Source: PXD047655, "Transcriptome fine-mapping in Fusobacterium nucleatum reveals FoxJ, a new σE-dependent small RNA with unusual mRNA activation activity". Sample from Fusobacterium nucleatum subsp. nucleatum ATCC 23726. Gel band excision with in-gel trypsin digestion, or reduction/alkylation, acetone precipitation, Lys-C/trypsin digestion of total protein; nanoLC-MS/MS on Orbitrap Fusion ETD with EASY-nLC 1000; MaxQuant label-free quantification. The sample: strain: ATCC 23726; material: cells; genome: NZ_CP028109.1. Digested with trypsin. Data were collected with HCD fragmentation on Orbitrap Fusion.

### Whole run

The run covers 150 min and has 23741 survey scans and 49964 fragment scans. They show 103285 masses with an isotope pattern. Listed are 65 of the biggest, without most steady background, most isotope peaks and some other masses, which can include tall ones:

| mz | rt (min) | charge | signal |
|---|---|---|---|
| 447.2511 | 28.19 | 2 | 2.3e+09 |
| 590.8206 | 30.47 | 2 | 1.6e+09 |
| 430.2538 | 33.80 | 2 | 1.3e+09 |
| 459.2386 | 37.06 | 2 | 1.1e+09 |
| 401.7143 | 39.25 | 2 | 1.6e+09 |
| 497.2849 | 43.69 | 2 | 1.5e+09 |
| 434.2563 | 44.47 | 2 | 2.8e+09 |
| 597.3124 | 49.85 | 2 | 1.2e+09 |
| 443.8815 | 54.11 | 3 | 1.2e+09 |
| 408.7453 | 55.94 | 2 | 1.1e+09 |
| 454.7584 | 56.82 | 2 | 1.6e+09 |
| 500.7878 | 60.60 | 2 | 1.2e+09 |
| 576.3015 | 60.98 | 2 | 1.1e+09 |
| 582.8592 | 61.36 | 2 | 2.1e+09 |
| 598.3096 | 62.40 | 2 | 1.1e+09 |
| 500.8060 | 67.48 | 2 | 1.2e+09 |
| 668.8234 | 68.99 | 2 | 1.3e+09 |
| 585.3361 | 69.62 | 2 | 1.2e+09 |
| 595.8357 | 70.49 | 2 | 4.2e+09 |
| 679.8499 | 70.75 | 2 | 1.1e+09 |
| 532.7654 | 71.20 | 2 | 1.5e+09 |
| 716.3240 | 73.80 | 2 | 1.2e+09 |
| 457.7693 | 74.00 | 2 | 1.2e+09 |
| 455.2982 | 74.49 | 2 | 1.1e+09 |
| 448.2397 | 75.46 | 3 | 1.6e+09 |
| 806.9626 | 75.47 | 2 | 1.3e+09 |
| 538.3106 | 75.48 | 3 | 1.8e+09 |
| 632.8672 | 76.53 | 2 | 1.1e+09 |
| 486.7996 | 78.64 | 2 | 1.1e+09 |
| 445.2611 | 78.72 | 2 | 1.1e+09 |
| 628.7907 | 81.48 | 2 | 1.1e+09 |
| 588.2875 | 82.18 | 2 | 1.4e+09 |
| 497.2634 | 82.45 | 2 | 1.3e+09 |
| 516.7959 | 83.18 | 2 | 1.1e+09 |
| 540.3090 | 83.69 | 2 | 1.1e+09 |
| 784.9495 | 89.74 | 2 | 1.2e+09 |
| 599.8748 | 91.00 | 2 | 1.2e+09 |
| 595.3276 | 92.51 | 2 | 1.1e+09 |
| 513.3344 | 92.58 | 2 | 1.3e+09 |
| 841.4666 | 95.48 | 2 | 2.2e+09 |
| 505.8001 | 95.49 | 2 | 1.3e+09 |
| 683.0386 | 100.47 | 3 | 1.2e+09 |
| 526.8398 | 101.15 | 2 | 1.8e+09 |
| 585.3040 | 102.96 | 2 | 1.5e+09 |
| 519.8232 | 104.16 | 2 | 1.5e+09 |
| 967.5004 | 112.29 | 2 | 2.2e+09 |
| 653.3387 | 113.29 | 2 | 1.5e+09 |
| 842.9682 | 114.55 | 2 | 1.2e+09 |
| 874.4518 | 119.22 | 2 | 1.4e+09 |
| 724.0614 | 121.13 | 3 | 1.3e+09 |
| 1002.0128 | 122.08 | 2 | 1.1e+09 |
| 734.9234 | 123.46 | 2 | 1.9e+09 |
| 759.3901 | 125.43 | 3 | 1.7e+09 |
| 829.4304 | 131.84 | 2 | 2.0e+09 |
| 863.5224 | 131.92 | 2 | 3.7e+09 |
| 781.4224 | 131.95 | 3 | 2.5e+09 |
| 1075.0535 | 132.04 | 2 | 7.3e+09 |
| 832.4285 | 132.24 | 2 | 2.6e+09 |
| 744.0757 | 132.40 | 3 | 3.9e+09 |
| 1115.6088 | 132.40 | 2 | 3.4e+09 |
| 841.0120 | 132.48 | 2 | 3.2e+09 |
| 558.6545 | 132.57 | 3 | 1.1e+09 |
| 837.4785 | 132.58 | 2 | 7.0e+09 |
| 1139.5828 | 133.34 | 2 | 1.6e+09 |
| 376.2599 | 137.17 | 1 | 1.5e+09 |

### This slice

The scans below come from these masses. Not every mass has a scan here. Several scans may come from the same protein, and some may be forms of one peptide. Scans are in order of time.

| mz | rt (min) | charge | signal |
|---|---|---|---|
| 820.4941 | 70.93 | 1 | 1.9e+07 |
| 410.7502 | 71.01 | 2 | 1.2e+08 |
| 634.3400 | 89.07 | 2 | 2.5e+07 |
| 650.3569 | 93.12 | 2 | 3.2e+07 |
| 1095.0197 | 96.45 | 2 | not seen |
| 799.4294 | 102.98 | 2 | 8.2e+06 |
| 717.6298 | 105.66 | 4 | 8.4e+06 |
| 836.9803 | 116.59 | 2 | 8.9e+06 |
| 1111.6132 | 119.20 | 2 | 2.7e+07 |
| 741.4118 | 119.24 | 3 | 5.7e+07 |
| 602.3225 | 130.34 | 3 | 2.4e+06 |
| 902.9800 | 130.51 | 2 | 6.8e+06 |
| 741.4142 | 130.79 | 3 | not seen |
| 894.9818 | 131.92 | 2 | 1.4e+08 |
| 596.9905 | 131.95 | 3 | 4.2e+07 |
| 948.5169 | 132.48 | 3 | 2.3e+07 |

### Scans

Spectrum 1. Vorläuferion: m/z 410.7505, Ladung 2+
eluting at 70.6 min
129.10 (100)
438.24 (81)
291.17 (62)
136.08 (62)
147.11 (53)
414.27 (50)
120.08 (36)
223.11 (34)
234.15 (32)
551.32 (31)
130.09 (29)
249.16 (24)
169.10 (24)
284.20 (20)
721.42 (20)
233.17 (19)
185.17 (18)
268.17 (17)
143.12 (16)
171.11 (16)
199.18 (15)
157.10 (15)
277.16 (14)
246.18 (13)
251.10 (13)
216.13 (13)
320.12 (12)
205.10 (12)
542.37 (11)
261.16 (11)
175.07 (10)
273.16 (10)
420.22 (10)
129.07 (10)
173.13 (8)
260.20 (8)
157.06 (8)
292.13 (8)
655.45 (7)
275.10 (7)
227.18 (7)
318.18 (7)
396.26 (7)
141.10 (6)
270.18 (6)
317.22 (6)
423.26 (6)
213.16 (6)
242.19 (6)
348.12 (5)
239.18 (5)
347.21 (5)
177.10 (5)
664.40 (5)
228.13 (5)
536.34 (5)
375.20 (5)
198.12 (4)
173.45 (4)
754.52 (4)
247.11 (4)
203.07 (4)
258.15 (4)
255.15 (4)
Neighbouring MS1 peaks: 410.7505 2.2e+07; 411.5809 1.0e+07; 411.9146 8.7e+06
Peptide matches:
  VGIIFGSK, probability 99%
What each peak is: immonium F (120.08); a2 (129.10); y1-NH3 (130.09); int(GI-CO) (143.12); y1 (147.11); b2 (157.10); int(GI) (171.11); int(FG-CO) (177.10); int(II-CO) (199.18); int(FG) (205.10); y2-H2O (216.13); int(II) (227.18); int(IF-CO) (233.17); y2 (234.15); a3 (242.19); int(IF) (261.16); b3 (270.18); y3-H2O (273.16); int(GII) (284.20); y3 (291.17); int(FGS) (292.13); int(IFG) (318.18); y4-H2O (420.22); y4 (438.24); y5 (551.32); y6 (664.40); y7 (721.42)

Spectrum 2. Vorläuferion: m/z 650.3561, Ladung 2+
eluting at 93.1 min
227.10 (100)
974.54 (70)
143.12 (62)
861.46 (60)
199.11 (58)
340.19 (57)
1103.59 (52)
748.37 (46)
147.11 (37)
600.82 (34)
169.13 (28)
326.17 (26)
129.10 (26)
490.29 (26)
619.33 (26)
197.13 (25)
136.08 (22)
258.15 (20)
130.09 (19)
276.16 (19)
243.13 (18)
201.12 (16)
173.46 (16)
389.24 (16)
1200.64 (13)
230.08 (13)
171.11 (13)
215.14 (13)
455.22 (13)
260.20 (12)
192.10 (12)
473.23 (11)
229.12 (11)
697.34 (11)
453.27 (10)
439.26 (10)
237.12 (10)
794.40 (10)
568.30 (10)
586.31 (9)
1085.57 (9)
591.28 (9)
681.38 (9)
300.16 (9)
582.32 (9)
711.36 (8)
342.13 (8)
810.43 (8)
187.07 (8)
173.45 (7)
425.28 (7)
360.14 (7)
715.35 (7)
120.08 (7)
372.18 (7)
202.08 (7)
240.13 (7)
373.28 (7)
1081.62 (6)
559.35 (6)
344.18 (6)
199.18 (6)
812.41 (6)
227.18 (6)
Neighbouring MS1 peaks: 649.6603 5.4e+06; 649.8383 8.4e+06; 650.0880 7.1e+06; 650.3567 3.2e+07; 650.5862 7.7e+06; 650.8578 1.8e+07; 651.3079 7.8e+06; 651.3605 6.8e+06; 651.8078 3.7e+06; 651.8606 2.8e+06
Peptide matches:
  VPELLEETLEK, probability 99%
What each peak is: y1-H2O (129.10); y1-NH3 (130.09); y1 (147.11); a2 (169.13); b2 (197.13); int(PE-CO) (199.11); int(LL-CO) (199.18); int(TL) (215.14); int(PE) (227.10); int(LL) (227.18); int(EL) (243.13); y2-H2O (258.15); y2 (276.16); b3 (326.17); int(PEL) (340.19); int(EET-H2O) (342.13); int(ETL) (344.18); int(EET) (360.14); int(LEE) (372.18); y3 (389.24); b4 (439.26); int(PELL) (453.27); int(LEET) (473.23); y4 (490.29); int(PELLE) (582.32); y10²⁺ (600.82); y5 (619.33); b6 (681.38); int(PELLEE) (711.36); y6 (748.37); b7 (810.43); y7 (861.46); y8 (974.54); y9-H2O (1085.57); y9 (1103.59); y10 (1200.64)

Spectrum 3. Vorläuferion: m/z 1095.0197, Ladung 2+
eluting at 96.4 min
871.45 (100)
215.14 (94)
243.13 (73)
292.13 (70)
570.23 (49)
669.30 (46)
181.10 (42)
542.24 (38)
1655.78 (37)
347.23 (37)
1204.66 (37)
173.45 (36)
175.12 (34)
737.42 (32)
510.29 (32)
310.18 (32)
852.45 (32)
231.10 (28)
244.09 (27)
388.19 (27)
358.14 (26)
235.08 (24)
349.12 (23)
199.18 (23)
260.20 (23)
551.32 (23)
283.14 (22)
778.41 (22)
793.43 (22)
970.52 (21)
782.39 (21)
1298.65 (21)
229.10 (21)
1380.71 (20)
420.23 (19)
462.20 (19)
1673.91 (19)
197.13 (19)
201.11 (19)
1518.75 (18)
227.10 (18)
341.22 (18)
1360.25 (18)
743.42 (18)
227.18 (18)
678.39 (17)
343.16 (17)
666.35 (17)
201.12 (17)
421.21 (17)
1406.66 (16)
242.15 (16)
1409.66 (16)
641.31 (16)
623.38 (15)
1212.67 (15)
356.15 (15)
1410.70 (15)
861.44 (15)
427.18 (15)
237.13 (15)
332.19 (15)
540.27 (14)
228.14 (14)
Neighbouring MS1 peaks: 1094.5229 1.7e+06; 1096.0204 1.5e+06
Peptide matches:
  EIYQPMEGFNQN[Deamidated]NIYSLK, probability 90%
What each peak is: a2 (215.14); b2 (243.13); y2 (260.20); int(N[Deamidated]NI) (343.16); y3 (347.23); int(PME) (358.14); b3-H2O (388.19); y4 (510.29); y5 (623.38); y11-NH3²⁺ (641.31); y6 (737.42); y7 (852.45); y11 (1298.65); y12-H2O (1409.66); y14 (1655.78)

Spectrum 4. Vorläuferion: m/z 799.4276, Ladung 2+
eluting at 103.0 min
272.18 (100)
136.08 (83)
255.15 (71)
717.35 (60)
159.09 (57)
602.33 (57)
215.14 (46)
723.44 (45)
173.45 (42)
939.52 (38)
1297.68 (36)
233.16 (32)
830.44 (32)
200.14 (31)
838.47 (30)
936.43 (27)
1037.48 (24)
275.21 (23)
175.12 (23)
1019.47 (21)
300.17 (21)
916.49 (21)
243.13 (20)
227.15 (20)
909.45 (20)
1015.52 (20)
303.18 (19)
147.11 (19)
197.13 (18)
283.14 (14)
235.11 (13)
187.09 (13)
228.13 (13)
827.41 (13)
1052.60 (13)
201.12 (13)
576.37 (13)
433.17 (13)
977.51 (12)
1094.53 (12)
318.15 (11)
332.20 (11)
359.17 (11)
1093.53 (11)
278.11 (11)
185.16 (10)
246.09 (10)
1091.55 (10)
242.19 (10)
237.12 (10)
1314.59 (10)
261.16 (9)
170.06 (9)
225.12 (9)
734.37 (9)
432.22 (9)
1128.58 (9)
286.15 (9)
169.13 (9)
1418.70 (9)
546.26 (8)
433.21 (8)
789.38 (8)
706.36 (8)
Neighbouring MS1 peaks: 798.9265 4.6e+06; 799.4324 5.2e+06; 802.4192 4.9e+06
Peptide matches: no confident match

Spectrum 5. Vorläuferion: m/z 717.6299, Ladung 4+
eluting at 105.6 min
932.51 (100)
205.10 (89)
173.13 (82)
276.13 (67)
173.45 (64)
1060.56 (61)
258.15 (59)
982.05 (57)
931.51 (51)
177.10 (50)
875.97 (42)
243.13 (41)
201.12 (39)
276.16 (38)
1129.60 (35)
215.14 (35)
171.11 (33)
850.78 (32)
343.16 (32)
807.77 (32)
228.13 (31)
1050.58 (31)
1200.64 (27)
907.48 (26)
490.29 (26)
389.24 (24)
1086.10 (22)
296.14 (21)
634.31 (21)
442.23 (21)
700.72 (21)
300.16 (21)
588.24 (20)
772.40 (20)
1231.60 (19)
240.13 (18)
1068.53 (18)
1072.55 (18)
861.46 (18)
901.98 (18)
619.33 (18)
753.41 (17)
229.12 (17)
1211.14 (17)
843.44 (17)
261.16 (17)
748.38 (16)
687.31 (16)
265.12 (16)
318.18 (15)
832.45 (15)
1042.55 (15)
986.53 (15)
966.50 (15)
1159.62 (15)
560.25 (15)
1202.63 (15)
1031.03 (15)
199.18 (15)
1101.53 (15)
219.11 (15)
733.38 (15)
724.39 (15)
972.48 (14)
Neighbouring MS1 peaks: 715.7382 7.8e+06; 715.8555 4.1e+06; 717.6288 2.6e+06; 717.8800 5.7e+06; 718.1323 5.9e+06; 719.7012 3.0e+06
Compared with scan 2, this peptide measures about 1567.79 Da heavier. The peaks in common include scan 2's y2, y3, y4, y5, y6, y7 and y10.
Peptide matches:
  FGIEYSAHVLSAHRVPELLEETLEK, probability 99%
What each peak is: int(GI) (171.11); int(LS-CO) (173.13); a2 (177.10); int(LS) (201.12); b2 (205.10); int(TL) (215.14); int(IE) (243.13); y2-H2O (258.15); y2 (276.16); int(SAH) (296.14); int(GIE) (300.16); b3 (318.18); y3 (389.24); y4 (490.29); y5 (619.33); y18³⁺ (700.72); y6 (748.38); y20³⁺ (753.41); y21³⁺ (807.77); y14²⁺ (832.45); y7-H2O (843.44); y22³⁺ (850.78); y7 (861.46); y15²⁺ (875.97); y24³⁺ (907.48); y16²⁺ (932.51); y17²⁺ (982.05); y18²⁺ (1050.58); y19²⁺ (1086.10); y20²⁺ (1129.60); y10 (1200.64); y21-NH3²⁺ (1202.63); y21²⁺ (1211.14)

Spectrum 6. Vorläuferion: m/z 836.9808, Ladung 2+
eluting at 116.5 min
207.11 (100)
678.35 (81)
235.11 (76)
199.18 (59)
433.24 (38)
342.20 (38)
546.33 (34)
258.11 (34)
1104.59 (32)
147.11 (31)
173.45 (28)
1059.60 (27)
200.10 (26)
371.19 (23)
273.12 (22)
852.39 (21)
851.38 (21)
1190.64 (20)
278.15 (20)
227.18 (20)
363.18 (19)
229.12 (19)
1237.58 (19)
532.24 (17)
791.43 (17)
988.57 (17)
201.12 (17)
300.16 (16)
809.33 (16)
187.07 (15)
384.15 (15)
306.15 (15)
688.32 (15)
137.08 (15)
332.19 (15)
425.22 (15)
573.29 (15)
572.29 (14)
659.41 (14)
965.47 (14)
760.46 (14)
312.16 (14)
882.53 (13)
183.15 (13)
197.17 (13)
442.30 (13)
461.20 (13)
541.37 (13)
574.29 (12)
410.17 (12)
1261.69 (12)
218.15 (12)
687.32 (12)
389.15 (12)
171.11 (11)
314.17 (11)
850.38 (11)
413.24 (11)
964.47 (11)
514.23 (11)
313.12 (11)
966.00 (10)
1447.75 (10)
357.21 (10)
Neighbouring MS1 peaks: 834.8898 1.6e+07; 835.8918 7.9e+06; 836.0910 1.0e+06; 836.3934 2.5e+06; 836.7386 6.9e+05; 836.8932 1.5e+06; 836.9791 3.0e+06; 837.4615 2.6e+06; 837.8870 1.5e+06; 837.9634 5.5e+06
Peptide matches:
  KIDLVAELLPSFEAK, probability 90%
What each peak is: y1 (147.11); y2-NH3 (201.12); y2 (218.15); b3 (357.21); y6 (678.35); y7 (791.43); b8 (882.53); y10 (1104.59)

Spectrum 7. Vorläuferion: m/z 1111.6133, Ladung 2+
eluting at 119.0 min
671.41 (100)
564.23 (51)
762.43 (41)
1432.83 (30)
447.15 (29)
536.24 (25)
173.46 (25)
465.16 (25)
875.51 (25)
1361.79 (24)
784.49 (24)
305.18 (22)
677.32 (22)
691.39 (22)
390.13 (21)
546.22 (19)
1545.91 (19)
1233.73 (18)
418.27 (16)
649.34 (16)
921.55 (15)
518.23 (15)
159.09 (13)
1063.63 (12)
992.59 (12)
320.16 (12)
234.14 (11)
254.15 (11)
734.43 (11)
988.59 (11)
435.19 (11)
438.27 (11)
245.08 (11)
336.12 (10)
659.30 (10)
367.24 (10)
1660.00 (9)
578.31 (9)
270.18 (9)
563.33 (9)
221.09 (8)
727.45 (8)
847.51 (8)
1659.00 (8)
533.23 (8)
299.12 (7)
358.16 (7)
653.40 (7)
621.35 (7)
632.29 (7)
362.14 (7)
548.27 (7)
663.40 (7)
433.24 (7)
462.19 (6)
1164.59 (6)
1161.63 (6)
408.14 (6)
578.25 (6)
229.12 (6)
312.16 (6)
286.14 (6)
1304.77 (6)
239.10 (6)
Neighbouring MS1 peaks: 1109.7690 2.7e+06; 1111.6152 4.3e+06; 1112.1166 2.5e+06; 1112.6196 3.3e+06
Peptide matches:
  EDYGVIIAGAGLAAHLPGVIASK, probability 99%
What each peak is: int(YG) (221.09); y2 (234.14); b2 (245.08); int(PGV) (254.15); int(GVI) (270.18); y3 (305.18); int(YGV) (320.16); int(DYG) (336.12); int(LPGV) (367.24); b3-H2O (390.13); b3 (408.14); y4 (418.27); int(YGVI) (433.24); int(DYGV) (435.19); int(PGVIA) (438.27); b4-H2O (447.15); b4 (465.16); a5 (536.24); b5-H2O (546.22); b5 (564.23); y7-H2O (653.40); b6-H2O (659.30); y7 (671.41); b6 (677.32); y8 (784.49); y9 (921.55); y10 (992.59); y11 (1063.63); y13 (1233.73); y14 (1304.77); y15 (1361.79); y16 (1432.83); y17 (1545.91); y18 (1659.00); y18 isotope (1660.00)

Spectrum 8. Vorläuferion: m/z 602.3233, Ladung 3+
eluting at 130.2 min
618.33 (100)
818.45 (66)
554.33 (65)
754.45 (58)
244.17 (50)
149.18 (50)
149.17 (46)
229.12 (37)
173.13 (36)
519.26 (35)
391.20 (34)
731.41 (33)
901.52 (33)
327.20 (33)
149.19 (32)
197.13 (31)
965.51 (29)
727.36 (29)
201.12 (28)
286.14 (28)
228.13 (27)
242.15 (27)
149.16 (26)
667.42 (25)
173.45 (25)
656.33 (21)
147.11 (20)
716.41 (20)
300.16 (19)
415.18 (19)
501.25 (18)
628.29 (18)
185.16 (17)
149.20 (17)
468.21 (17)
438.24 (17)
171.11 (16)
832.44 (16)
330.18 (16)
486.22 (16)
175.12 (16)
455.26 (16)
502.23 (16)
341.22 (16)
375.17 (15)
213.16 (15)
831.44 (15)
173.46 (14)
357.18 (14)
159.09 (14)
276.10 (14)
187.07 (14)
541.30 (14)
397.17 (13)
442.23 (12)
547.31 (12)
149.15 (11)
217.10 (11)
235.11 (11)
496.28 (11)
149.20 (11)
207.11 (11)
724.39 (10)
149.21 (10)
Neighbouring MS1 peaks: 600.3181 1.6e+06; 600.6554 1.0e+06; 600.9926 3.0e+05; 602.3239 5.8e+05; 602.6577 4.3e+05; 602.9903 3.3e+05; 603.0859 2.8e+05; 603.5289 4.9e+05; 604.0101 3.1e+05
Peptide matches:
  AAVEGLDALFSIVQM[Oxidation]PK, probability 99%
What each peak is: y1 (147.11); b3 (242.15); y2 (244.17); int(VEG) (286.14); int(AVE) (300.16); y3-CH4SO (327.20); int(IVQ) (341.22); int(AVEG) (357.18); int(VQM[Oxidation]) (375.17); y3 (391.20); int(EGLD) (415.18); y4-CH4SO (455.26); y4-H2O (501.25); y4-NH3 (502.23); y4 (519.26); b6 (541.30); y5-CH4SO (554.33); y5 (618.33); b7 (656.33); y6-CH4SO (667.42); b8 (727.36); y6 (731.41); y7-CH4SO (754.45); y7 (818.45); y8-CH4SO (901.52); y8 (965.51)

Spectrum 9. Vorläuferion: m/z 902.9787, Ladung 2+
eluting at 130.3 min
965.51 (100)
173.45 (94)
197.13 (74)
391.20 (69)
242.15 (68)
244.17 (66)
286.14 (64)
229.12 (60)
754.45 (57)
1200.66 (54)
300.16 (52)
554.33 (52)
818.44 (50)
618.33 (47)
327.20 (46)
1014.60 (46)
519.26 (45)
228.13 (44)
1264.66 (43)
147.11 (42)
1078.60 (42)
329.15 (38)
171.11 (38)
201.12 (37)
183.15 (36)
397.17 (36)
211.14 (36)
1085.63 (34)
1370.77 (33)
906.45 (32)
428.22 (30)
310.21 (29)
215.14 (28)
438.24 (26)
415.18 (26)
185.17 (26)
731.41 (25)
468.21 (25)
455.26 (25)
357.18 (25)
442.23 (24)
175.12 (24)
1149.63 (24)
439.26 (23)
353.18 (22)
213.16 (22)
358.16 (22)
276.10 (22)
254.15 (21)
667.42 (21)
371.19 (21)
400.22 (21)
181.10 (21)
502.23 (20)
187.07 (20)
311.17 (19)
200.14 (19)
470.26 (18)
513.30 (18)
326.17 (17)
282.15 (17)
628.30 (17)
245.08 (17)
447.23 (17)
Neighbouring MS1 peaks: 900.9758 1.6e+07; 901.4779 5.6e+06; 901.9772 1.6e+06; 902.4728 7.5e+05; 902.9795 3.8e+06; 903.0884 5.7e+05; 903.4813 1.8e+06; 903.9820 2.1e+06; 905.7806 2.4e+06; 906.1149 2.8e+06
Same neutral mass as scan 8, at another charge and at about the same time. Recurring here: that scan's y1, y2, y3, y4, y5, y6, y7 and y8.
Peptide matches:
  AAVEGLDALFSIVQM[Oxidation]PK, probability 99%
What each peak is: y1 (147.11); b3 (242.15); y2 (244.17); int(AVE-H2O) (282.15); int(VEG) (286.14); int(AVE) (300.16); y3-CH4SO (327.20); b4-H2O (353.18); int(AVEG) (357.18); b4 (371.19); y3 (391.20); a5 (400.22); int(EGLD) (415.18); b5 (428.22); int(DALF) (447.23); y4-CH4SO (455.26); y4-NH3 (502.23); y4 (519.26); y5-CH4SO (554.33); y5 (618.33); y6-CH4SO (667.42); y6 (731.41); y7-CH4SO (754.45); y7 (818.44); y8 (965.51); y9-CH4SO (1014.60); y9 (1078.60); y10-CH4SO (1085.63); y10 (1149.63); y11-CH4SO (1200.66); y11 (1264.66); y13-CH4SO (1370.77)

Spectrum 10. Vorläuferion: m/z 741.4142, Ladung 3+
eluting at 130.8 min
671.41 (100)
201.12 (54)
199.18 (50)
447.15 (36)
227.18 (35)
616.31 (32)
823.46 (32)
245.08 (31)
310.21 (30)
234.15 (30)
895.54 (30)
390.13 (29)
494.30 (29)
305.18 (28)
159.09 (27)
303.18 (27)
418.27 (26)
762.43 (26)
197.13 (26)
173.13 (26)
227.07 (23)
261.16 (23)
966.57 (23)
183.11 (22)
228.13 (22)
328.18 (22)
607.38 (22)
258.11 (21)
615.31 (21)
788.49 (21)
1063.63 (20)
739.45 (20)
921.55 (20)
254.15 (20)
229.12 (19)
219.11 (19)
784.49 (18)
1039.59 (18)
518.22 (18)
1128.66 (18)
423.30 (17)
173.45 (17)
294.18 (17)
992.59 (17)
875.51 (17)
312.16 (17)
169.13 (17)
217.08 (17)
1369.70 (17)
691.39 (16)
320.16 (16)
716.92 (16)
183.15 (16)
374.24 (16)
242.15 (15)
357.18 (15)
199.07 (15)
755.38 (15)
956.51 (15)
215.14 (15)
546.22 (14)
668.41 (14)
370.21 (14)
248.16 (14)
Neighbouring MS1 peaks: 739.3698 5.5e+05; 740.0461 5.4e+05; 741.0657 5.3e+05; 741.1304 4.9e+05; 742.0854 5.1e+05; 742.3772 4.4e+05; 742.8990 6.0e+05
Same neutral mass as scan 7, in a different charge state, but 12 min later. Recurring here: that scan's y2, y3, y4, y7, y8, y9, y10 and y11.
Peptide matches:
  EDYGVIIAGAGLAAHLPGVIASK, probability 90%
What each peak is: y4-NH3²⁺ (201.12); a2 (217.08); b2-H2O (227.07); y2 (234.15); int(IAG) (242.15); b2 (245.08); int(PGV) (254.15); y3 (305.18); int(YGV) (320.16); b3-H2O (390.13); y4 (418.27); b4-H2O (447.15); b5-H2O (546.22); y7 (671.41); y16²⁺ (716.92); y8 (784.49); y9 (921.55); y10 (992.59); y11 (1063.63)

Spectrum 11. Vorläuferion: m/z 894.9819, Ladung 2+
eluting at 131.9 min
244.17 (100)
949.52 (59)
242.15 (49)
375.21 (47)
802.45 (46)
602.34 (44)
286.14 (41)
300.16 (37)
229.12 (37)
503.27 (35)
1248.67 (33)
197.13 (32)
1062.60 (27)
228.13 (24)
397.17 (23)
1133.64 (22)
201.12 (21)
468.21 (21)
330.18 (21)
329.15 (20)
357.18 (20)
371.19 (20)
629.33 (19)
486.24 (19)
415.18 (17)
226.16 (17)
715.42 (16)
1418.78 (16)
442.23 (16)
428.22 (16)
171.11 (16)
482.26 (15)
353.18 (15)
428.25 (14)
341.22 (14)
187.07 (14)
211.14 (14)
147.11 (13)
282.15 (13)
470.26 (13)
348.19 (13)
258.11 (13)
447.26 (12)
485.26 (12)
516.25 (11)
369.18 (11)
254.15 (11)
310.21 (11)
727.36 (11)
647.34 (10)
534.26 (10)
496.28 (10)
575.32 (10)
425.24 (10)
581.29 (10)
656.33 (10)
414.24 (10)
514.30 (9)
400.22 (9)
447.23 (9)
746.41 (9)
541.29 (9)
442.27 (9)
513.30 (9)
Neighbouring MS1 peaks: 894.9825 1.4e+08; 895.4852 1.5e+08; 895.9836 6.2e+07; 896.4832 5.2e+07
Compared with scan 9, this peptide measures about 15.99 Da lighter. The peaks in common include that scan's b3, b4, b5, y1 and y2. Shifted by that mass: scan 9's y3 to 375.21, y4 to 503.27, y5 to 602.34, y6 to 715.42, y7 to 802.45.
Peptide matches:
  AAVEGLDALFSIVQMPK, probability 99%
What each peak is: y1 (147.11); int(AV) (171.11); int(EG) (187.07); int(SI) (201.12); y2-H2O (226.16); int(VQ) (228.13); int(VE) (229.12); b3 (242.15); y2 (244.17); int(AVE-H2O) (282.15); int(VEG) (286.14); int(AVE) (300.16); int(LFS-H2O) (330.18); int(IVQ) (341.22); int(LFS) (348.19); b4-H2O (353.18); int(AVEG) (357.18); b4 (371.19); y3 (375.21); a5 (400.22); int(EGLD) (415.18); b5 (428.22); int(SIVQ) (428.25); int(DALF) (447.23); int(FSIV) (447.26); y4-H2O (485.26); y4-NH3 (486.24); y4 (503.27); y5 (602.34); b7 (656.33); y6 (715.42); b8 (727.36); y7 (802.45); y8 (949.52); y9 (1062.60); y10 (1133.64); y11 (1248.67); y13 (1418.78)

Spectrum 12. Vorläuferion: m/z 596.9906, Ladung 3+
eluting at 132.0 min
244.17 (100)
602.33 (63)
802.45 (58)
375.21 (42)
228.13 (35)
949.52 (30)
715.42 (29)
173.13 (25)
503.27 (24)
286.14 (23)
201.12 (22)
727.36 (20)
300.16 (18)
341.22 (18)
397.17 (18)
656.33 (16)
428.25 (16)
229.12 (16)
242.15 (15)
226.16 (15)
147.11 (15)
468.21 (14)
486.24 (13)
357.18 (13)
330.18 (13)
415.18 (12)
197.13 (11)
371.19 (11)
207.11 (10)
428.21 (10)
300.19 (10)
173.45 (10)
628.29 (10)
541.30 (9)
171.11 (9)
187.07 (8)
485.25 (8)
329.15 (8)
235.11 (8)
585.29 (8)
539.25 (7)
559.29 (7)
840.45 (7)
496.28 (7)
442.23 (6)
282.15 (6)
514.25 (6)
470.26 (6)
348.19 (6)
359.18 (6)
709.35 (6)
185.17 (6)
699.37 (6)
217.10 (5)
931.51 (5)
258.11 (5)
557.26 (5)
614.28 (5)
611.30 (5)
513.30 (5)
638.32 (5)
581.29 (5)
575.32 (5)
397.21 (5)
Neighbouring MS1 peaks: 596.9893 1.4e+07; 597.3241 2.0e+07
The same neutral mass as scan 11, in a different charge state and at about the same time. Shared peaks include scan 11's y1, y2, y3, y4, y5, y6, y7 and y8.
Peptide matches:
  AAVEGLDALFSIVQMPK, probability 99%
What each peak is: y1 (147.11); int(AV) (171.11); int(SI-CO) (173.13); int(EG) (187.07); int(SI) (201.12); int(FS-CO) (207.11); int(FS-H2O) (217.10); y2-H2O (226.16); int(VQ) (228.13); int(VE) (229.12); int(FS) (235.11); b3 (242.15); y2 (244.17); int(AVE-H2O) (282.15); int(VEG) (286.14); int(AVE) (300.16); int(SIV) (300.19); int(LFS-H2O) (330.18); int(IVQ) (341.22); int(LFS) (348.19); int(AVEG) (357.18); int(VQM) (359.18); b4 (371.19); y3 (375.21); int(EGLD) (415.18); b5 (428.21); int(SIVQ) (428.25); y4-H2O (485.25); y4-NH3 (486.24); y4 (503.27); a6 (513.30); b6 (541.30); y5 (602.33); b7-H2O (638.32); b7 (656.33); a8 (699.37); b8-H2O (709.35); y6 (715.42); b8 (727.36); y7 (802.45); b9 (840.45); y8-H2O (931.51); y8 (949.52)

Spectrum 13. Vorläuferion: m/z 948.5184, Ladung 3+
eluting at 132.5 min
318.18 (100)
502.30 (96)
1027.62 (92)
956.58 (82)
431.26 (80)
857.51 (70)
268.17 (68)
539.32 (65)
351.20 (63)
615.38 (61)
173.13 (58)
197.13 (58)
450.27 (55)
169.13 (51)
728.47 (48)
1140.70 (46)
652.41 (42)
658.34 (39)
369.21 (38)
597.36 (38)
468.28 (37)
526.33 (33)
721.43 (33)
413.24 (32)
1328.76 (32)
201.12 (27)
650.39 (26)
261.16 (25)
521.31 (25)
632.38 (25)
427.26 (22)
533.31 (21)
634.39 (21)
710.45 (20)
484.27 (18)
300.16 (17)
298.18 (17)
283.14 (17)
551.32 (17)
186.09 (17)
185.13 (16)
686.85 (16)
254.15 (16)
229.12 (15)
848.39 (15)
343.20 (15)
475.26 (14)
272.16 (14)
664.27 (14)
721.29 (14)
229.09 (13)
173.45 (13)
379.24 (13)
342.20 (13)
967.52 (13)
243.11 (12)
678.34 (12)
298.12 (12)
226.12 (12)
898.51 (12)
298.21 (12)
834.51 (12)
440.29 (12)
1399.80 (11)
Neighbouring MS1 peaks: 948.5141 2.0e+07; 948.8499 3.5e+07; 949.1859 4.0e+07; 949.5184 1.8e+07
Peptide matches:
  SIPVATVAINNSYNAGMLAVEILAIGNK, probability 98%
What each peak is: int(PV-CO) (169.13); a2 (173.13); int(AI) (185.13); int(NA) (186.09); int(PV) (197.13); b2 (201.12); int(NN) (229.09); int(VE) (229.12); int(NAG) (243.11); int(VAT-H2O) (254.15); y2 (261.16); int(PVA) (268.17); int(VAT) (272.16); b3 (298.18); int(ILA) (298.21); int(AVE) (300.16); y3 (318.18); int(VEI) (342.20); int(ATVA) (343.20); int(PVAT) (369.21); b4-H2O (379.24); int(LAVE) (413.24); int(EILA) (427.26); y4 (431.26); a5 (440.29); b5-H2O (450.27); b5 (468.28); y5 (502.30); int(PVATVA) (539.32); b6-H2O (551.32); y6 (615.38); b7-H2O (650.39); b8-H2O (721.43); y7 (728.47); b9-H2O (834.51); y8 (857.51); y9 (956.58); y10 (1027.62); y11 (1140.70); y13 (1328.76); y14 (1399.80)

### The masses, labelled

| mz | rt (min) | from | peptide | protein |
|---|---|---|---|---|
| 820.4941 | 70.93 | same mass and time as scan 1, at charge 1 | VGIIFGSK | purE |
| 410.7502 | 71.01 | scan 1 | VGIIFGSK | purE |
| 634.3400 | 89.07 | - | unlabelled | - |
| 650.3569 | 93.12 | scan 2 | VPELLEETLEK | purE |
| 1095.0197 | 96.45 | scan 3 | EIYQPMEGFNQN[Deamidated]NIYSLK | Putative cysteine--tRNA ligase (D5RBW3) |
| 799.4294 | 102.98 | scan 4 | unlabelled | - |
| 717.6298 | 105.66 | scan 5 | FGIEYSAHVLSAHRVPELLEETLEK | purE |
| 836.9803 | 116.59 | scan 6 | KIDLVAELLPSFEAK | Putative cysteine--tRNA ligase (D5RBW3) |
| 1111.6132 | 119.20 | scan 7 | EDYGVIIAGAGLAAHLPGVIASK | purE |
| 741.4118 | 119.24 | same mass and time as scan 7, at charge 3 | EDYGVIIAGAGLAAHLPGVIASK | purE |
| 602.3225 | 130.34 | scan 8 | AAVEGLDALFSIVQM[Oxidation]PK | purE |
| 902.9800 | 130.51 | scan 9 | AAVEGLDALFSIVQM[Oxidation]PK | purE |
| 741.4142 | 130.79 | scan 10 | EDYGVIIAGAGLAAHLPGVIASK | purE |
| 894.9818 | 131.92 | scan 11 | AAVEGLDALFSIVQMPK | purE |
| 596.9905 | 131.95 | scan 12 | AAVEGLDALFSIVQMPK | purE |
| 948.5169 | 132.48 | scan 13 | SIPVATVAINNSYNAGMLAVEILAIGNK | purE |

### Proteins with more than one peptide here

- Scans 1, 2, 5, 7, 8, 9, 10, 11, 12 and 13: 6 peptides of N5-carboxyaminoimidazole ribonucleotide mutase (purE, D5RA31). These scans cover residues 3-10, 26-50, 54-76 and 88-132 of its 157 residues.
- Scans 3 and 6: 2 peptides of Putative cysteine--tRNA ligase (HMPREF0397_0698, D5RBW3). These scans cover residues 130-162 of its 317 residues.